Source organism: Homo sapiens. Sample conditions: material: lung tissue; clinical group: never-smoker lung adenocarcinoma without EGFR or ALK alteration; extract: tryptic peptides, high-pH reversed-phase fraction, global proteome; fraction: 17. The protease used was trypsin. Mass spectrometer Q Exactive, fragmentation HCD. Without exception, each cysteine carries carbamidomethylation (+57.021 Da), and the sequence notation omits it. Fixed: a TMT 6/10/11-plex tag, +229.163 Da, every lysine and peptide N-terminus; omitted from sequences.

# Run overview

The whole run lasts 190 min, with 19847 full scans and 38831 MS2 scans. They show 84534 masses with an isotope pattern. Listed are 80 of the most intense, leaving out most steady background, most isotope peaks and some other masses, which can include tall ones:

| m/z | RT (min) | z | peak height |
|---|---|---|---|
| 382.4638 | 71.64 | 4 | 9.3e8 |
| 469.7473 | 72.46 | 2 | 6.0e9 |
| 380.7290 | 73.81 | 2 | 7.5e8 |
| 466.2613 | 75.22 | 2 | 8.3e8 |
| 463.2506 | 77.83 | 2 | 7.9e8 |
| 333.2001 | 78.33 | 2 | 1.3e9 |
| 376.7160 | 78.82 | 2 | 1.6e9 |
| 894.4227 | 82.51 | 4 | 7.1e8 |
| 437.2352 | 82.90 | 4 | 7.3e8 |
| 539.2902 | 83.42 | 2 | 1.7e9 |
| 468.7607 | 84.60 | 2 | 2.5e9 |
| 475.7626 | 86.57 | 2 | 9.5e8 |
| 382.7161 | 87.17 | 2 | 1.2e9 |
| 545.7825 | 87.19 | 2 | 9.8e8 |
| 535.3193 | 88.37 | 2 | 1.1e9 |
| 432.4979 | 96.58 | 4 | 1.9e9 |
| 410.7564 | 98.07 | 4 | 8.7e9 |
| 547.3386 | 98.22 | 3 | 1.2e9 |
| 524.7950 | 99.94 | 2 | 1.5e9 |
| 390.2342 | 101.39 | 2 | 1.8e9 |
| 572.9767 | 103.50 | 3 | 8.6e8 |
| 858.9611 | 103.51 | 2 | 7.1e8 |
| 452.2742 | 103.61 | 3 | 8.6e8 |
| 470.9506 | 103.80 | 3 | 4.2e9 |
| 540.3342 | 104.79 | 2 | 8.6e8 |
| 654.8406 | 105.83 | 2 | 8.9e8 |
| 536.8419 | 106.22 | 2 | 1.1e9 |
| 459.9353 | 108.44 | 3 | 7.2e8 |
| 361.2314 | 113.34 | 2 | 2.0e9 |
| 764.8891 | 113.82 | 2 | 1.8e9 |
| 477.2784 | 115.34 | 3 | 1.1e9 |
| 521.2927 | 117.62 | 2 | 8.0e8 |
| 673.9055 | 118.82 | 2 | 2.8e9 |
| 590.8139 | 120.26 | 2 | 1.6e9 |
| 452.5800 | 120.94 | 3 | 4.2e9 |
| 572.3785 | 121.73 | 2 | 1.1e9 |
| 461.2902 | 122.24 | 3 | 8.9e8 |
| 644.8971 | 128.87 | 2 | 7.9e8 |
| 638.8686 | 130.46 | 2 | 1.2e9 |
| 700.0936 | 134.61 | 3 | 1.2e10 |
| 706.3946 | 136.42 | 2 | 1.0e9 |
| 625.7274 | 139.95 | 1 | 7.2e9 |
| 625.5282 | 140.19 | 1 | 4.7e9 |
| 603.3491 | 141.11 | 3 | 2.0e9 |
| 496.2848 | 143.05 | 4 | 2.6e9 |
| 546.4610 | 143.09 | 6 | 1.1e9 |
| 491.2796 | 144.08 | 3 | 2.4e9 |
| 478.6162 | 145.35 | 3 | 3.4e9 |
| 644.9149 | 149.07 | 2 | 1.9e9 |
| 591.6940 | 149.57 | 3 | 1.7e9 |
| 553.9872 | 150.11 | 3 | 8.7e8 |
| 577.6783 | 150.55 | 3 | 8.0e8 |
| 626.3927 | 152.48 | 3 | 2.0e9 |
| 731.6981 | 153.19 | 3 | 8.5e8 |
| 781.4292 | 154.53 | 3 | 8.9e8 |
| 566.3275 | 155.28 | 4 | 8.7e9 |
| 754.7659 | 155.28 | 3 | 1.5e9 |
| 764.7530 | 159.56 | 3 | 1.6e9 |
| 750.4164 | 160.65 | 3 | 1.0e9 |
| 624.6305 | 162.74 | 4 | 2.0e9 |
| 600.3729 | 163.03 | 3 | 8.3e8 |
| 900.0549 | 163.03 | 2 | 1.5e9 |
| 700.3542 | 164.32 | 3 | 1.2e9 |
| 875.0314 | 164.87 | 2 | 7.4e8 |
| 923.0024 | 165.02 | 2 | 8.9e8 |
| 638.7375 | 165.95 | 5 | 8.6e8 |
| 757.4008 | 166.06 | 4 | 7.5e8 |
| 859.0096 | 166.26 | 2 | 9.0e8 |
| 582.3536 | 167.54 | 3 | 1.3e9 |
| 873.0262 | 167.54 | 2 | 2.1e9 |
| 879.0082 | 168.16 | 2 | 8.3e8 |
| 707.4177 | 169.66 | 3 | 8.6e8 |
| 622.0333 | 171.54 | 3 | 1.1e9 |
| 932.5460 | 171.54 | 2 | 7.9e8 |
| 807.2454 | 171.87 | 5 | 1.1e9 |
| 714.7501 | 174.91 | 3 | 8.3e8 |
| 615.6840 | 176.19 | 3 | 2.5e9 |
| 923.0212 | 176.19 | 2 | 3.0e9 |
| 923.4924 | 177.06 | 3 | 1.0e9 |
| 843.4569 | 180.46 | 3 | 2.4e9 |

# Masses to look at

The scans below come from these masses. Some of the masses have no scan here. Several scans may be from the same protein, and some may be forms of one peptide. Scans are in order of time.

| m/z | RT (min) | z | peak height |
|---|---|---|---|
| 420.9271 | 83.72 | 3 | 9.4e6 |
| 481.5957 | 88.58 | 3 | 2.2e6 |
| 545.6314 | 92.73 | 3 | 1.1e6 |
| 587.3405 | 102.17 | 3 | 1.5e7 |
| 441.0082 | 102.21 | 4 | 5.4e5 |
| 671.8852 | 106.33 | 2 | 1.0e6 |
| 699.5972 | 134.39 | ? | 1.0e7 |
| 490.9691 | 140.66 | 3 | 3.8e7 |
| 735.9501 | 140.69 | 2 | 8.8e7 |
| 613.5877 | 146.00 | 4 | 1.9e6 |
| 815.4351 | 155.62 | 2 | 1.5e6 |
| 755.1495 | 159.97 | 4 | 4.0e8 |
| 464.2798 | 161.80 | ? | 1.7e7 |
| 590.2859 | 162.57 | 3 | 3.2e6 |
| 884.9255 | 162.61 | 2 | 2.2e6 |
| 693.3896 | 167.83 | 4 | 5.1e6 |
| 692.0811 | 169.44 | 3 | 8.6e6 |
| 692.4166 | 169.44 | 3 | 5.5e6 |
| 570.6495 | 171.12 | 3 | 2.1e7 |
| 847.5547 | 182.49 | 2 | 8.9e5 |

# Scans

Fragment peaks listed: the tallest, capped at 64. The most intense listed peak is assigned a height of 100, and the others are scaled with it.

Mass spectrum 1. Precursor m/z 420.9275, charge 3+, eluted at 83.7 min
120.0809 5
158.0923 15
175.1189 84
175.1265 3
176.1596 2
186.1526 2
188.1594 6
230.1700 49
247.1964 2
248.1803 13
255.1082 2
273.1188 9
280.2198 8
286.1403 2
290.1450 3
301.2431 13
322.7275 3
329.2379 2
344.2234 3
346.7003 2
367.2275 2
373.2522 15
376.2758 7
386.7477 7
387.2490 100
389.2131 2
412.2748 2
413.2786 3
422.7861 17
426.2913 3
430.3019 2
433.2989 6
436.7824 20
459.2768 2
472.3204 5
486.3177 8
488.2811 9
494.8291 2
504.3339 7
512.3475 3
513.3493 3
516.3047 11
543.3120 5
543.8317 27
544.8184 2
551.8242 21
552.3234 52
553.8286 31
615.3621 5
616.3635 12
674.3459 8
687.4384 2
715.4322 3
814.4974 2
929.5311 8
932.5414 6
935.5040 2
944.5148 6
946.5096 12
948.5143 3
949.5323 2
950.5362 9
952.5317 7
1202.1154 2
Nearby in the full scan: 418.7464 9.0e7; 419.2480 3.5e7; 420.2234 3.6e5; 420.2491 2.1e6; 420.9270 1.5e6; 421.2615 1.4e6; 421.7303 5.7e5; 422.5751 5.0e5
Assignment: KGEVVDR, firm, 99%
From: Cullin-3 (CUL3, Q13618)
Identified fragments: 387.2490 (b3++) | 175.1189 (y1) | 230.1700 (whole tag) | 543.8317 (b6++) | 436.7824 (b4++) | 158.0923 (y1-NH3) | 488.2811 (y4) | 273.1188 (y2-NH3) | 486.3177 (b5++) | 674.3459 (y6) | 322.7275 (b2++) | 290.1450 (y2) | 389.2131 (y3) | 286.1403 (GEV internal)

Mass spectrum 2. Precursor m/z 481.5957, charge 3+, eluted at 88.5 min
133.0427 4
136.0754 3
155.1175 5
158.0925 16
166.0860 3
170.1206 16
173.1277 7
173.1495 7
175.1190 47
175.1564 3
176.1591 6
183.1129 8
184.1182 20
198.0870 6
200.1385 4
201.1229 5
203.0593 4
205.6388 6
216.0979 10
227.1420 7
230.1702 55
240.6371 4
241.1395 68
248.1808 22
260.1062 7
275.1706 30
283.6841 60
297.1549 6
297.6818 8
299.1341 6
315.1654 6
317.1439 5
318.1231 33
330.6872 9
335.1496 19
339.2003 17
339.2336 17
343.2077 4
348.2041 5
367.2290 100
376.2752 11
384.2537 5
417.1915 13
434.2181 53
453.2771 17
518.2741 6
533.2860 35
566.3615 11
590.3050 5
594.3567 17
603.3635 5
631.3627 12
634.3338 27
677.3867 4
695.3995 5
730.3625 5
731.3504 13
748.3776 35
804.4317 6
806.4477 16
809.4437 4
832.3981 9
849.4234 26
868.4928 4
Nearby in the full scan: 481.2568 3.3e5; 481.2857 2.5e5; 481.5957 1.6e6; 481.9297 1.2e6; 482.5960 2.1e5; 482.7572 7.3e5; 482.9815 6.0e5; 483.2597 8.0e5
Assignment: HNITNTVVCR, firm, 99%
From: Oxysterol-binding protein-related protein 11 (OSBPL11, Q9BXB4)
Identified fragments: 367.2290 (b1) | 241.1395 (b2++) | 230.1702 (whole tag) | 434.2181 (y3) | 175.1190 (y1) | 533.2860 (y4) | 748.3776 (y6) | 318.1231 (y2-NH3) | 634.3338 (y5) | 849.4234 (y7) | 184.1182 (b1++) | 335.1496 (y2) | 339.2003 (b4-H2O++) | 453.2771 (a2) | 594.3567 (b3) | 339.2336 (a1) | 158.0925 (y1-NH3) | 417.1915 (y3-NH3) | 731.3504 (y6-NH3) | 566.3615 (a3) | 216.0979 (TN internal) | 832.3981 (y7-NH3) | 297.6818 (b3++) | 183.1129 (TV-H2O internal) | 260.1062 (VC internal) | 173.1277 (TV-CO internal) | 299.1341 (TNT-H2O internal) | 198.0870 (TN-H2O internal) | 315.1654 (NTV internal) | 297.1549 (NTV-H2O internal) | 695.3995 (b4) | 730.3625 (y6-H2O) | 348.2041 (b4++) | 201.1229 (TV internal) | 317.1439 (TNT internal) | 809.4437 (b5) | 133.0427 (immonium C(cam)) | 677.3867 (b4-H2O)

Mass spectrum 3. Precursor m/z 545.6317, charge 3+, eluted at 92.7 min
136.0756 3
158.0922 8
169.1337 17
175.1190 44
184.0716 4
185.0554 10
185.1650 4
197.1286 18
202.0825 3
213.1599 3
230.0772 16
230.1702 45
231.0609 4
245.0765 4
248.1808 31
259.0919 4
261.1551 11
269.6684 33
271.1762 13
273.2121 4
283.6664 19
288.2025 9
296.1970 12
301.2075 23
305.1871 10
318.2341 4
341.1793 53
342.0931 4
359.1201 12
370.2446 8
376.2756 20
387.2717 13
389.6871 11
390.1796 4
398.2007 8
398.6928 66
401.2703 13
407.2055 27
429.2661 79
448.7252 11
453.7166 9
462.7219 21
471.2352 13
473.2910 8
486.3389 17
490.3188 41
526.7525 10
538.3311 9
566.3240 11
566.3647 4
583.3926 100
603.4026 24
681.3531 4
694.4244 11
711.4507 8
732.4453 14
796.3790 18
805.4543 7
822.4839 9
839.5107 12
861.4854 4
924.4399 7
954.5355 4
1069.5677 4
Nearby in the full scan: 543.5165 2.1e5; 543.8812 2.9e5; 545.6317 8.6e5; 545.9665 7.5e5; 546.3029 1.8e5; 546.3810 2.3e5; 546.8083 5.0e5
Assignment: AQHDDQQPVVLR, firm, 99%
From: Arf-GAP with Rho-GAP domain, ANK repeat and PH domain-containing protein 3 (ARAP3, Q8WWN8)
Identified fragments: 583.3926 (y5) | 429.2661 (b2) | 398.6928 (b5++) | 341.1793 (b4++) | 230.1702 (whole tag) | 175.1190 (y1) | 301.2075 (b1) | 462.7219 (b6++) | 283.6664 (b3++) | 197.1286 (PV internal) | 796.3790 (b5) | 486.3389 (y4) | 169.1337 (PV-CO internal) | 271.1762 (y2-NH3) | 387.2717 (y3) | 401.2703 (a2) | 839.5107 (y7) | 296.1970 (PVV internal) | 359.1201 (DDQ internal) | 566.3240 (b3) | 389.6871 (b5-H2O++) | 694.4244 (y6-NH3) | 526.7525 (b7++) | 822.4839 (y7-NH3) | 288.2025 (y2) | 453.7166 (b6-H2O++) | 538.3311 (a3) | 711.4507 (y6) | 158.0922 (y1-NH3) | 370.2446 (y3-NH3) | 924.4399 (b6) | 273.2121 (a1) | 185.1650 (VL-CO internal) | 390.1796 (b5-NH3++) | 954.5355 (y8) | 231.0609 (DD internal) | 681.3531 (b4) | 1069.5677 (y9) | 566.3647 (y5-NH3) | 213.1599 (VL internal)

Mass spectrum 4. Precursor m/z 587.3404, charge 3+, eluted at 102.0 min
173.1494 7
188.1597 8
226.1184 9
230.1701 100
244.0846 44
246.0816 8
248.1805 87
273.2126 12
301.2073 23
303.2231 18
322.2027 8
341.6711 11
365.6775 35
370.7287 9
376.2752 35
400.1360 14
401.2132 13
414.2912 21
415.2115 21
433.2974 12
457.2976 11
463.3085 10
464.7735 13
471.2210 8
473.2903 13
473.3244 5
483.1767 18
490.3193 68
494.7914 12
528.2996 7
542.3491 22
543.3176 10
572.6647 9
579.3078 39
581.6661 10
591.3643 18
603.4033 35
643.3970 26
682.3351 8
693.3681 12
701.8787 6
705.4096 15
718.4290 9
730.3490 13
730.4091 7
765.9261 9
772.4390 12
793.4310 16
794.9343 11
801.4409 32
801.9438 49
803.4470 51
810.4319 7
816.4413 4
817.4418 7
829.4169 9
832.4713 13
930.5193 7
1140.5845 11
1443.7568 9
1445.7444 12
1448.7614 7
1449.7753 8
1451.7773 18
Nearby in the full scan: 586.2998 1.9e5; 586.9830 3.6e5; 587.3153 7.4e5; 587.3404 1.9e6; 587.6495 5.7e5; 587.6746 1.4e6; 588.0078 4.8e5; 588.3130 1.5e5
Assignment: ALQTERNDLNK, firm, 99%
From: Alpha-taxilin (TXLNA, P40222)
Identified fragments: 230.1701 (whole tag) | 490.3193 (y2) | 579.3078 (b8++) | 376.2752 (y1) | 603.4033 (y3) | 643.3970 (b4) | 301.2073 (b1) | 542.3491 (b3) | 414.2912 (b2) | 832.4713 (y5) | 464.7735 (b6++) | 473.2903 (y2-NH3) | 494.7914 (y6++) | 772.4390 (b5) | 273.2126 (a1) | 1140.5845 (b8-NH3) | 581.6661 (p-NH3+++) | 718.4290 (y4) | 730.4091 (y10++)

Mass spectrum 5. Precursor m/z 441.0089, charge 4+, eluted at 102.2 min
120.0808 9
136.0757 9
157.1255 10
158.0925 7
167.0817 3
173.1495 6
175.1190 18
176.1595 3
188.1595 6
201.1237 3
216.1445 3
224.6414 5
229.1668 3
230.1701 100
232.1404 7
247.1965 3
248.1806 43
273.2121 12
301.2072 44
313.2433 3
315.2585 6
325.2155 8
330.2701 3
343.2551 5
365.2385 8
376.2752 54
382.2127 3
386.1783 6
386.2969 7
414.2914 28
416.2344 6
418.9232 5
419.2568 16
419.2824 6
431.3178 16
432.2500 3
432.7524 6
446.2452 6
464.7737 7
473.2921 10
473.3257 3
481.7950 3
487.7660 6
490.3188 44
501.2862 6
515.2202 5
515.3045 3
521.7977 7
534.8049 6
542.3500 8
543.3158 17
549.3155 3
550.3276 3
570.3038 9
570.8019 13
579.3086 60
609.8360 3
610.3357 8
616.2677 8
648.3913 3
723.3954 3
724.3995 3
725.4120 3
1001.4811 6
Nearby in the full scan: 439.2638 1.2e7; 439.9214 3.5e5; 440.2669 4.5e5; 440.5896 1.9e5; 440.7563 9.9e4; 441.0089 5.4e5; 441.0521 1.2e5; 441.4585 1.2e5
Assignment: ALQTERNDLNK via the M+1 peak, firm, 99%
From: Alpha-taxilin (TXLNA, P40222)
Identified fragments: 230.1701 (whole tag) | 579.3086 (b8++) | 376.2752 (y1) | 490.3188 (y2) | 301.2072 (b1) | 414.2914 (b2) | 570.8019 (b8-NH3++) | 273.2121 (a1) | 473.2921 (y2-NH3) | 570.3038 (b8-H2O++) | 542.3500 (b3) | 610.3357 (y8++ M+1) | 386.2969 (a2) | 464.7737 (b6++) | 521.7977 (b7++) | 386.1783 (RND internal) | 515.2202 (ERND internal) | 609.8360 (y8++)

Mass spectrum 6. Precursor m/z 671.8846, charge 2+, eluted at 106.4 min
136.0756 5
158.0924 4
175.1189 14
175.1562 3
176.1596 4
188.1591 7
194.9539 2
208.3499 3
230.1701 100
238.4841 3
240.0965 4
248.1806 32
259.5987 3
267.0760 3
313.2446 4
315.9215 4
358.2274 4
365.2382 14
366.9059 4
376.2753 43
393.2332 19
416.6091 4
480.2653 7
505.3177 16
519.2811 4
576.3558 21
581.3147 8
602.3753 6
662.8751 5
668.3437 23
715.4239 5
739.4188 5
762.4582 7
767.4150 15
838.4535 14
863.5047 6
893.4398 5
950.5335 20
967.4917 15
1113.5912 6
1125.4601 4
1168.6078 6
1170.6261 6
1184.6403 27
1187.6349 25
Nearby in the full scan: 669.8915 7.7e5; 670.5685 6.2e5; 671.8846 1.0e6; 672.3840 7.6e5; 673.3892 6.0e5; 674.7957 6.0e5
Assignment: YSTSVAEK, firm, 99%
From: Rab11 family-interacting protein 2 (RAB11FIP2, Q7L804)
Identified fragments: 230.1701 (whole tag) | 376.2753 (y1) | 668.3437 (b4) | 576.3558 (y3) | 950.5335 (y7) | 393.2332 (b1) | 505.3177 (y2) | 767.4150 (b5) | 967.4917 (b7) | 365.2382 (a1) | 838.4535 (b6) | 581.3147 (b3) | 762.4582 (y5) | 480.2653 (b2) | 863.5047 (y6) | 136.0756 (immonium Y) | 739.4188 (a5) | 662.8751 (p-H2O++)

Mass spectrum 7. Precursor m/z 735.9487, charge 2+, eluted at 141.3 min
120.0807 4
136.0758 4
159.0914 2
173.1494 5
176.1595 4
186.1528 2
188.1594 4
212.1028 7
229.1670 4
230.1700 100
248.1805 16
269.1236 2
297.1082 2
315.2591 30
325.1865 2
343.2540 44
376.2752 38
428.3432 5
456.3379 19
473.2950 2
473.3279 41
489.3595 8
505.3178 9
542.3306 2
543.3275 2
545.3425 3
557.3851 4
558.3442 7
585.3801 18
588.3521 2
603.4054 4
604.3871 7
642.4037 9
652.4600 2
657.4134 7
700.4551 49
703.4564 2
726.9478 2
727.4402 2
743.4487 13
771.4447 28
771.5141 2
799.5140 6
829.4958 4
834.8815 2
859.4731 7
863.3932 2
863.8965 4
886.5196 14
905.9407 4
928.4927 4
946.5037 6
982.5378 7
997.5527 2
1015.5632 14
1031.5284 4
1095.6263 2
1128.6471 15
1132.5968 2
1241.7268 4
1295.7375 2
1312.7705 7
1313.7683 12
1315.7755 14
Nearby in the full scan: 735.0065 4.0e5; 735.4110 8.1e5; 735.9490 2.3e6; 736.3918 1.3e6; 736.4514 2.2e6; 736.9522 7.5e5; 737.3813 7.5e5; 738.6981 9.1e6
Assignment: IIEGEPNLK, firm, 99%
From: Polymeric immunoglobulin receptor (PIGR, P01833)
Identified fragments: 230.1700 (whole tag) | 700.4551 (y4) | 343.2540 (b1) | 376.2752 (y1) | 315.2591 (a1) | 771.4447 (b5) | 456.3379 (b2) | 585.3801 (b3) | 1128.6471 (y8) | 1015.5632 (y7) | 886.5196 (y6) | 743.4487 (a5) | 642.4037 (b4) | 489.3595 (y2) | 212.1028 (PN internal) | 982.5378 (b7) | 428.3432 (a2) | 829.4958 (y5) | 557.3851 (a3) | 603.4054 (y3) | 727.4402 (p-NH3++) | 1095.6263 (b8) | 726.9478 (p-H2O++) | 325.1865 (PNL internal) | 997.5527 (y7-H2O)

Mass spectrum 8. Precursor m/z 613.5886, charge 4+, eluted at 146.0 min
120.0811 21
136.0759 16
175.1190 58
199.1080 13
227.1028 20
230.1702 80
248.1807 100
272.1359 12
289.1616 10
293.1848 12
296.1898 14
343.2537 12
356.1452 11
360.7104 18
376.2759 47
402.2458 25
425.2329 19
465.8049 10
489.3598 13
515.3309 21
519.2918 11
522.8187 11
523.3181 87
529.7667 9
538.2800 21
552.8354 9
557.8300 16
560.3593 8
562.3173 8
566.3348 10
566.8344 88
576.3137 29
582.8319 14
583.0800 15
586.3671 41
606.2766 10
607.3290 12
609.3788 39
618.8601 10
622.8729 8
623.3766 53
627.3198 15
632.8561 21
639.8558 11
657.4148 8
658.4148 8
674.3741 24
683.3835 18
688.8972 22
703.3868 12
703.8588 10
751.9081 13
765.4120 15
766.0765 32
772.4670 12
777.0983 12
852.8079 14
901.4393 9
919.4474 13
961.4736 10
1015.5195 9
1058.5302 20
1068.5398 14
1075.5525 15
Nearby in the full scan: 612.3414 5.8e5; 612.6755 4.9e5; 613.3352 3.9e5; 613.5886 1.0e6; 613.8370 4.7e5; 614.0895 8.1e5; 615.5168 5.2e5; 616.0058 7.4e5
Assignment: LKTEDSLMPEEEFLRR, firm, 99%
From: Splicing factor 3A subunit 1 (SF3A1, Q15459)
Identified fragments: 566.8344 (b6++) | 523.3181 (b5++) | 230.1702 (whole tag) | 175.1190 (y1) | 623.3766 (b7++) | 688.8972 (b8++) | 120.0811 (immonium F) | 538.2800 (y8++) | 1058.5302 (y8-NH3) | 425.2329 (y6++) | 360.7104 (y5++) | 557.8300 (b6-H2O++) | 1075.5525 (y8) | 296.1898 (y4++) | 343.2537 (b1) | 703.3868 (y5-NH3) | 356.1452 (PEE internal) | 703.8588 (y11++) | 465.8049 (b4++) | 961.4736 (y7-NH3) | 529.7667 (y8-NH3++)

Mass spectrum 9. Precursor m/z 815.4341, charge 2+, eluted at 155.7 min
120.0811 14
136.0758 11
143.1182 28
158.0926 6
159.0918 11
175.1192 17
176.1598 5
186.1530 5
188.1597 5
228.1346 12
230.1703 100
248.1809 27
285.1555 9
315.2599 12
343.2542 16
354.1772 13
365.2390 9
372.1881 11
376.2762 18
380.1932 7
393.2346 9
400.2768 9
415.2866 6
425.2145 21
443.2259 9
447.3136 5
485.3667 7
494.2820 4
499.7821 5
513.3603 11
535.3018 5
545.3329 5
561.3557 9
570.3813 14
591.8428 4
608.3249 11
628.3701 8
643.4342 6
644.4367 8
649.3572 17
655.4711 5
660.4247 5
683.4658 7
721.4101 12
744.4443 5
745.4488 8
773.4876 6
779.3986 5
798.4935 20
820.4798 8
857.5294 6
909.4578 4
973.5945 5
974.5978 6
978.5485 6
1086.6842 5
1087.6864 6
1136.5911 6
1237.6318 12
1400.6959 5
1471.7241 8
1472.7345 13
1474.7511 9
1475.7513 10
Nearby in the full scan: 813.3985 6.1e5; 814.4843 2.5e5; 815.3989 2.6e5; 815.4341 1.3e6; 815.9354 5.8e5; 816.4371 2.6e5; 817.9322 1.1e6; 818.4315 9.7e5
Assignment: YTNLVTGWQYR, firm, 99%
From: Oxysterol-binding protein-related protein 11 (OSBPL11, Q9BXB4)
Identified fragments: 230.1703 (whole tag) | 175.1192 (y1) | 721.4101 (b4) | 1237.6318 (y10) | 136.0758 (immonium Y) | 608.3249 (b3) | 159.0918 (immonium W) | 365.2390 (a1) | 393.2346 (b1) | 820.4798 (b5) | 1136.5911 (y9) | 978.5485 (b7) | 158.0926 (y1-NH3) | 494.2820 (b2) | 909.4578 (y7)

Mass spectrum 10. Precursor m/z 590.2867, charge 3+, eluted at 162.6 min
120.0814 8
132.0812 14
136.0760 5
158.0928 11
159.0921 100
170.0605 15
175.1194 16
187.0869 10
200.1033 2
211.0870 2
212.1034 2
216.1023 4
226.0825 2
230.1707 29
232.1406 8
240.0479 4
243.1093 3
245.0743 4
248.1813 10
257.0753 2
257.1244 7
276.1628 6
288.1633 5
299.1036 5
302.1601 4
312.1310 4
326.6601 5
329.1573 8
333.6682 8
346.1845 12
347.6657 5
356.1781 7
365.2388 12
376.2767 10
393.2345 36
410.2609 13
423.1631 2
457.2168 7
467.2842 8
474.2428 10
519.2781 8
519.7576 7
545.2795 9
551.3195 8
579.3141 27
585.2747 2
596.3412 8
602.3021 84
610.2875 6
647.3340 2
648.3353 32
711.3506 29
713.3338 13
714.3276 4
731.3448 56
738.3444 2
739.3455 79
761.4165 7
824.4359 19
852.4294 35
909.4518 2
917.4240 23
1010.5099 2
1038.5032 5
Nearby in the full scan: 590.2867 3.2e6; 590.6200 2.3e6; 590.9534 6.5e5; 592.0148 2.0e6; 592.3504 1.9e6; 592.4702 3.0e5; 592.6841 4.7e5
Assignment: YWCLWEGAQNGR, firm, 99%
From: Polymeric immunoglobulin receptor (PIGR, P01833)
Identified fragments: 159.0921 (immonium W) | 602.3021 (y6) | 739.3455 (b3) | 731.3448 (y7) | 393.2345 (b1) | 852.4294 (b4) | 230.1707 (whole tag) | 711.3506 (a3) | 579.3141 (b2) | 917.4240 (y8) | 824.4359 (a4) | 175.1194 (y1) | 713.3338 (y7-H2O) | 365.2388 (a1) | 346.1845 (y3) | 158.0928 (y1-NH3) | 474.2428 (y4) | 545.2795 (y5) | 329.1573 (y3-NH3) | 232.1406 (y2) | 551.3195 (a2) | 457.2168 (y4-NH3) | 257.1244 (GAQ internal) | 1038.5032 (b5) | 136.0760 (immonium Y) | 243.1093 (QN internal) | 1010.5099 (a5) | 585.2747 (y6-NH3) | 200.1033 (AQ internal)

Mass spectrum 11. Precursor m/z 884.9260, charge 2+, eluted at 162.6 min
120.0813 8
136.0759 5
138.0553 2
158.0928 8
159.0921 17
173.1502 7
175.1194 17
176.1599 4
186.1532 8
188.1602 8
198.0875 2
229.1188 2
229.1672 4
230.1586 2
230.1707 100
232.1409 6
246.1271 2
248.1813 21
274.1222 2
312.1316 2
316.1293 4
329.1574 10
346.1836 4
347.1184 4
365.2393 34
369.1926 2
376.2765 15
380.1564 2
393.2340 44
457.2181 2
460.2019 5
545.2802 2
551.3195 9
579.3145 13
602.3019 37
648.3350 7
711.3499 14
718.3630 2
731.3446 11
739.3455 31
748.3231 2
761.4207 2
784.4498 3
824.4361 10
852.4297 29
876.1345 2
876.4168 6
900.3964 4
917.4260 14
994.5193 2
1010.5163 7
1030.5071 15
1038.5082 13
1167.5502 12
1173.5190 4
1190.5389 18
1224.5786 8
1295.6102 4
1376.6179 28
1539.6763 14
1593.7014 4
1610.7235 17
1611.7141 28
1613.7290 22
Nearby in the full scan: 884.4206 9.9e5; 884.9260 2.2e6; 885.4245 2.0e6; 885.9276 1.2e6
The same neutral mass as scan 10, at another charge and at about the same time. The peaks in common include that scan's b5, y1, y2, y3, y5, y6, y7 and y8.
Assignment: YWCLWEGAQNGR, firm, 99%
From: Polymeric immunoglobulin receptor (PIGR, P01833)
Identified fragments: 230.1707 (whole tag) | 393.2340 (b1) | 602.3019 (y6) | 365.2393 (a1) | 739.3455 (b3) | 852.4297 (b4) | 1376.6179 (y11) | 1190.5389 (y10) | 175.1194 (y1) | 159.0921 (immonium W) | 1030.5071 (y9) | 917.4260 (y8) | 711.3499 (a3) | 579.3145 (b2) | 1038.5082 (b5) | 1167.5502 (b6) | 731.3446 (y7) | 329.1574 (y3-NH3) | 824.4361 (a4) | 551.3195 (a2) | 158.0928 (y1-NH3) | 1224.5786 (b7) | 1010.5163 (a5) | 232.1409 (y2) | 876.4168 (p-NH3++) | 136.0759 (immonium Y) | 460.2019 (WCL internal) | 346.1836 (y3) | 316.1293 (WE internal) | 1295.6102 (b8) | 347.1184 (WC internal) | 900.3964 (y8-NH3) | 1173.5190 (y10-NH3) | 274.1222 (CL internal) | 545.2802 (y5) | 457.2181 (y4-NH3) | 246.1271 (CL-CO internal)

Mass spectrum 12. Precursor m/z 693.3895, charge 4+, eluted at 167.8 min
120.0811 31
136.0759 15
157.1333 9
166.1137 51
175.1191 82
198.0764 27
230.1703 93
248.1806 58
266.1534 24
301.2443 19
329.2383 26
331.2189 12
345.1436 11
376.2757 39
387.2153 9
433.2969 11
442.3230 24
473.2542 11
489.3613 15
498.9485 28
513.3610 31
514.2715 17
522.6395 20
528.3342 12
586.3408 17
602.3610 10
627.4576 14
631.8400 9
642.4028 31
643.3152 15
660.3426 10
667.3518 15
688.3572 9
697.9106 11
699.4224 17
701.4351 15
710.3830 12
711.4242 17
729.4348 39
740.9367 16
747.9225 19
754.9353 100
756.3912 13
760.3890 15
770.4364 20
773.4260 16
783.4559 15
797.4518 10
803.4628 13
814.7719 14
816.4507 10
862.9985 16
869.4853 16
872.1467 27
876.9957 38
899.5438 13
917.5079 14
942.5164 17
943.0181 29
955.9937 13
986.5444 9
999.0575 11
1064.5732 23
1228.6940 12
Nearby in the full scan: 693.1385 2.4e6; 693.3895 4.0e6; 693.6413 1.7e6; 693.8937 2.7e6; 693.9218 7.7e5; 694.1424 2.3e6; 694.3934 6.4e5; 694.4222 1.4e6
Assignment: VLAESLGPLRENPFMLLEAERR via the M+1 peak, firm, 99%
From: Taperin (TPRN, Q4KMQ1)
Identified fragments: 754.9353 (b12++) | 230.1703 (whole tag) | 175.1191 (y1) | 166.1137 (y2++) | 729.4348 (b5) | 876.9957 (b14++) | 513.3610 (b3) | 642.4028 (b4) | 120.0811 (immonium F) | 943.0181 (b15++ M+1) | 329.2383 (b1) | 266.1534 (y4++) | 442.3230 (b2) | 1064.5732 (y18++) | 301.2443 (a1) | 942.5164 (b15++) | 514.2715 (y4-NH3) | 711.4242 (b5-H2O) | 773.4260 (y6) | 869.4853 (y7-NH3) | 701.4351 (a5) | 643.3152 (y5-NH3) | 899.5438 (b7) | 955.9937 (y16-NH3++) | 803.4628 (b13++) | 331.2189 (y2) | 697.9106 (b11++) | 999.0575 (b16++) | 660.3426 (y5) | 387.2153 (y6++) | 688.3572 (y11++)

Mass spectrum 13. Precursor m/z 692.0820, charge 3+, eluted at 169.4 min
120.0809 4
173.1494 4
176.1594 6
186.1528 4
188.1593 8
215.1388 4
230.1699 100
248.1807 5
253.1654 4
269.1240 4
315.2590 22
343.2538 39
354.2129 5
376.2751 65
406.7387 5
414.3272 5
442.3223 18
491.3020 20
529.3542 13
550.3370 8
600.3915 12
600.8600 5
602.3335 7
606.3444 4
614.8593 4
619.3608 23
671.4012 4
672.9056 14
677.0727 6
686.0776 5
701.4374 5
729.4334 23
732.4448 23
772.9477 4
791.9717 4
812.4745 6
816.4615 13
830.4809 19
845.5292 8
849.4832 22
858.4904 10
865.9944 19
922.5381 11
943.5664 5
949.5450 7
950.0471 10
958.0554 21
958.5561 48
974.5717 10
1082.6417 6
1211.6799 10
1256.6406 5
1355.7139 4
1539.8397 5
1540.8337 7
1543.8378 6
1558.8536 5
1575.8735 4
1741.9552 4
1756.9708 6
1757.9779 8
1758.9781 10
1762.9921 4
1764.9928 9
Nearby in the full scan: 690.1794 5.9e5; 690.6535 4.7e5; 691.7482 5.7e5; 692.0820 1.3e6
Assignment: LVSAETLREILQDK via the M+1 peak, firm, 99%
From: DNA polymerase subunit gamma-2 (POLG2, Q9UHN1)
Identified fragments: 230.1699 (whole tag) | 376.2751 (y1) | 343.2538 (b1) | 729.4334 (b5) | 619.3608 (y3) | 732.4448 (y4) | 315.2590 (a1) | 849.4832 (b13++) | 491.3020 (y2) | 830.4809 (b6) | 865.9944 (y13++) | 442.3223 (b2) | 672.9056 (y9++) | 529.3542 (b3) | 816.4615 (y12++) | 600.3915 (b4) | 974.5717 (y6) | 1211.6799 (b9-NH3) | 845.5292 (y5) | 550.3370 (b8++) | 602.3335 (y3-NH3) | 812.4745 (b6-H2O) | 1082.6417 (b8-NH3) | 686.0776 (p-NH3+++) | 701.4374 (a5) | 943.5664 (b7) | 414.3272 (a2) | 791.9717 (b12++) | 614.8593 (b9++) | 606.3444 (b9-NH3++) | 671.4012 (b10++) | 772.9477 (y11++) | 215.1388 (TL internal)

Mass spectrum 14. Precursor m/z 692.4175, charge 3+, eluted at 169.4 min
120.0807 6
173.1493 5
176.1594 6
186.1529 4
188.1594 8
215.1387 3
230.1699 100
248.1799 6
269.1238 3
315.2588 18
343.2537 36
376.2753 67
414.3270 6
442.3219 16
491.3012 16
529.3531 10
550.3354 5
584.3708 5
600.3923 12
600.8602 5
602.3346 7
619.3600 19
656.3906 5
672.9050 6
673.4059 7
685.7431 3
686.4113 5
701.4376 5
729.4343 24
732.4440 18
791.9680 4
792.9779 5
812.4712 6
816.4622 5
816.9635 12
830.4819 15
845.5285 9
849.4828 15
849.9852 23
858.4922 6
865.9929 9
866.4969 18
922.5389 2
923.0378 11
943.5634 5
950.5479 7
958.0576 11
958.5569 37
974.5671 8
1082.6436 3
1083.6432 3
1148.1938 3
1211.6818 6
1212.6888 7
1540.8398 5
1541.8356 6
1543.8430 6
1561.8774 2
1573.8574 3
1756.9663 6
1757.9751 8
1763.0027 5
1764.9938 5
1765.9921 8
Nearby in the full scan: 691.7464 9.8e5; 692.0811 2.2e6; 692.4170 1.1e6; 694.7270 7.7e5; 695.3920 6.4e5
Assignment: LVSAETLREILQDK via the M+2 peak, firm, 99%
From: DNA polymerase subunit gamma-2 (POLG2, Q9UHN1)
Identified fragments: 230.1699 (whole tag) | 376.2753 (y1) | 343.2537 (b1) | 729.4343 (b5) | 849.9852 (b13++ M+1) | 619.3600 (y3) | 732.4440 (y4) | 315.2588 (a1) | 866.4969 (y13++ M+1) | 442.3219 (b2) | 491.3012 (y2) | 830.4819 (b6) | 849.4828 (b13++) | 816.9635 (y12++ M+1) | 600.3923 (b4) | 529.3531 (b3) | 845.5285 (y5) | 865.9929 (y13++) | 974.5671 (y6) | 673.4059 (y9++ M+1) | 602.3346 (y3-NH3) | 1212.6888 (b9-NH3 M+1) | 812.4712 (b6-H2O) | 672.9050 (y9++) | 1211.6818 (b9-NH3) | 414.3270 (a2) | 943.5634 (b7) | 550.3354 (b8++) | 701.4376 (a5) | 816.4622 (y12++) | 791.9680 (b12++) | 215.1387 (TL internal) | 1083.6432 (b8-NH3 M+1) | 1082.6436 (b8-NH3) | 685.7431 (p-H2O+++)

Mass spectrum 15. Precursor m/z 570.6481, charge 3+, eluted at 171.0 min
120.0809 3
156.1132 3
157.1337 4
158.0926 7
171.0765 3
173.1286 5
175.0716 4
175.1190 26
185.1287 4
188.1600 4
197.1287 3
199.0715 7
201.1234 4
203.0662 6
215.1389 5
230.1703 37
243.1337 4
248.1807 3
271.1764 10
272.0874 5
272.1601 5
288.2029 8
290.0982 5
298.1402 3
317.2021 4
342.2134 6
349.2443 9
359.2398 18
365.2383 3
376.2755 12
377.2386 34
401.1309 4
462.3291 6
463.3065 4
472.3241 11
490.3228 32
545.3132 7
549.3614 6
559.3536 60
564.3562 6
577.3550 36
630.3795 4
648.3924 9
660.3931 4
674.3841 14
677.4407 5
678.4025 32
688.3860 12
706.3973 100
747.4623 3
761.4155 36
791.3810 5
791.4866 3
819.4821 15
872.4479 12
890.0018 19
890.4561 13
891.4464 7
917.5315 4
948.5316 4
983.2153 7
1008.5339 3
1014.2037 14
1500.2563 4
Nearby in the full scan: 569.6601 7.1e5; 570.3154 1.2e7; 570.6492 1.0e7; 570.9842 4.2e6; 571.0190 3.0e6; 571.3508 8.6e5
Assignment: FLSEIESDSLALR via the M+1 peak, firm, 99%
From: Hexokinase-3 (HK3, P52790)
Identified fragments: 706.3973 (b4) | 559.3536 (y5) | 230.1703 (whole tag) | 577.3550 (b3) | 761.4155 (y7) | 377.2386 (b1) | 678.4025 (a4) | 490.3228 (b2) | 175.1190 (y1) | 359.2398 (y3) | 819.4821 (b5) | 674.3841 (y6) | 890.4561 (y8) | 688.3860 (b4-H2O) | 872.4479 (y8-H2O) | 472.3241 (y4) | 271.1764 (y2-NH3) | 349.2443 (a1) | 288.2029 (y2) | 158.0926 (y1-NH3) | 462.3291 (a2) | 342.2134 (y3-NH3) | 203.0662 (SD internal) | 549.3614 (a3) | 173.1286 (LS-CO internal) | 272.0874 (SDS-H2O internal) | 290.0982 (SDS internal) | 215.1389 (EI-CO internal) | 272.1601 (SLA internal) | 185.1287 (LA internal) | 157.1337 (LA-CO internal) | 201.1234 (LS internal) | 175.0716 (SD-CO internal) | 948.5316 (b6) | 243.1337 (EI internal) | 791.4866 (a5) | 120.0809 (immonium F)

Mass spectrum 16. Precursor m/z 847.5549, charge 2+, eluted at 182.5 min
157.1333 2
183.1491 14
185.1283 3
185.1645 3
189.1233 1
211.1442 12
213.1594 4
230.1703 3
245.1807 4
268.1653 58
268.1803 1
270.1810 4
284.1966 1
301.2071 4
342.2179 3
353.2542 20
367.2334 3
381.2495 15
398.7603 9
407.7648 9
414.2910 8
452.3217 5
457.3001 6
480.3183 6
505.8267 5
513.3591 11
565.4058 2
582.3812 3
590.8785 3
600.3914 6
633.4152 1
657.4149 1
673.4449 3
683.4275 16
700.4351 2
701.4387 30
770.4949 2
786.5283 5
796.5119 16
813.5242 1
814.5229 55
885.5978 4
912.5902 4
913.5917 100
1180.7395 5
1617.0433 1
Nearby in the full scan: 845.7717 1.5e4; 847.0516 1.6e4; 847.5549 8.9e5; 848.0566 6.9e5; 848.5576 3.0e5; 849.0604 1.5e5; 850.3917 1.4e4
Assignment: ALVSTLVPLGLVLAV, firm, 99%
From: Polymeric immunoglobulin receptor (PIGR, P01833)
Identified fragments: 913.5917 (b7) | 268.1653 (PLG internal) | 814.5229 (b6) | 701.4387 (b5) | 796.5119 (b6-H2O) | 683.4275 (b5-H2O) | 381.2495 (PLGL internal) | 183.1491 (PL-CO internal) | 211.1442 (PL internal) | 513.3591 (b3) | 414.2910 (b2) | 600.3914 (b4) | 480.3183 (PLGLV internal) | 1180.7395 (b10) | 786.5283 (a6) | 885.5978 (a7) | 301.2071 (b1) | 213.1594 (LV internal) | 270.1810 (GLV internal) | 367.2334 (VPLG internal) | 185.1283 (LA internal) | 185.1645 (LV-CO internal) | 230.1703 (whole tag) | 673.4449 (a5) | 582.3812 (b4-H2O) | 157.1333 (LA-CO internal) | 189.1233 (y2) | 284.1966 (y3-H2O)

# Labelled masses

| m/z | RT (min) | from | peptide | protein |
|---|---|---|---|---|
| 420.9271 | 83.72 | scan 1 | KGEVVDR | CUL3 |
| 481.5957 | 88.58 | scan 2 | HNITNTVVCR | OSBPL11 |
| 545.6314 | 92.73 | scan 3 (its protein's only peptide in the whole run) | AQHDDQQPVVLR | ARAP3 (rests on one peptide) |
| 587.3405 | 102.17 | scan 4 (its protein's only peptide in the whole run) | ALQTERNDLNK | TXLNA (rests on one peptide) |
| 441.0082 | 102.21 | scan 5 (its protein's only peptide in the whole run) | ALQTERNDLNK via the M+1 peak | TXLNA (rests on one peptide) |
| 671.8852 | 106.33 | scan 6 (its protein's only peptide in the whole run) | YSTSVAEK | RAB11FIP2 (rests on one peptide) |
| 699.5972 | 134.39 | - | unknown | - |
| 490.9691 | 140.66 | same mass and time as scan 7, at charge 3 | IIEGEPNLK | PIGR |
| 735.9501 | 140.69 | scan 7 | IIEGEPNLK | PIGR |
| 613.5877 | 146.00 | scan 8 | LKTEDSLMPEEEFLRR | SF3A1 |
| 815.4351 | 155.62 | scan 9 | YTNLVTGWQYR | OSBPL11 |
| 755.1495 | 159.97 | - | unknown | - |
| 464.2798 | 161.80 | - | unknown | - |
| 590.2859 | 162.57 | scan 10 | YWCLWEGAQNGR | PIGR |
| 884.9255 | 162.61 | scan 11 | YWCLWEGAQNGR | PIGR |
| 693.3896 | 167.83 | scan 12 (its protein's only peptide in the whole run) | VLAESLGPLRENPFMLLEAERR via the M+1 peak | TPRN (rests on one peptide) |
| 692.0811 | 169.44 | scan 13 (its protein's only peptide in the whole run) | LVSAETLREILQDK via the M+1 peak | POLG2 (rests on one peptide) |
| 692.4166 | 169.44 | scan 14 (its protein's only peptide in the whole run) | LVSAETLREILQDK via the M+2 peak | POLG2 (rests on one peptide) |
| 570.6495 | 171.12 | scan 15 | FLSEIESDSLALR via the M+1 peak | HK3 |
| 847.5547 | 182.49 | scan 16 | ALVSTLVPLGLVLAV | PIGR |

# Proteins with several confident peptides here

- Scans 2 and 9: 2 peptides of Oxysterol-binding protein-related protein 11 (OSBPL11, Q9BXB4). These scans cover residues 68-78 and 621-630 of its 747 residues.
- Scans 7, 10, 11 and 16: 3 peptides of Polymeric immunoglobulin receptor (PIGR, P01833). These scans cover residues 383-394, 457-465 and 639-653 of its 764 residues.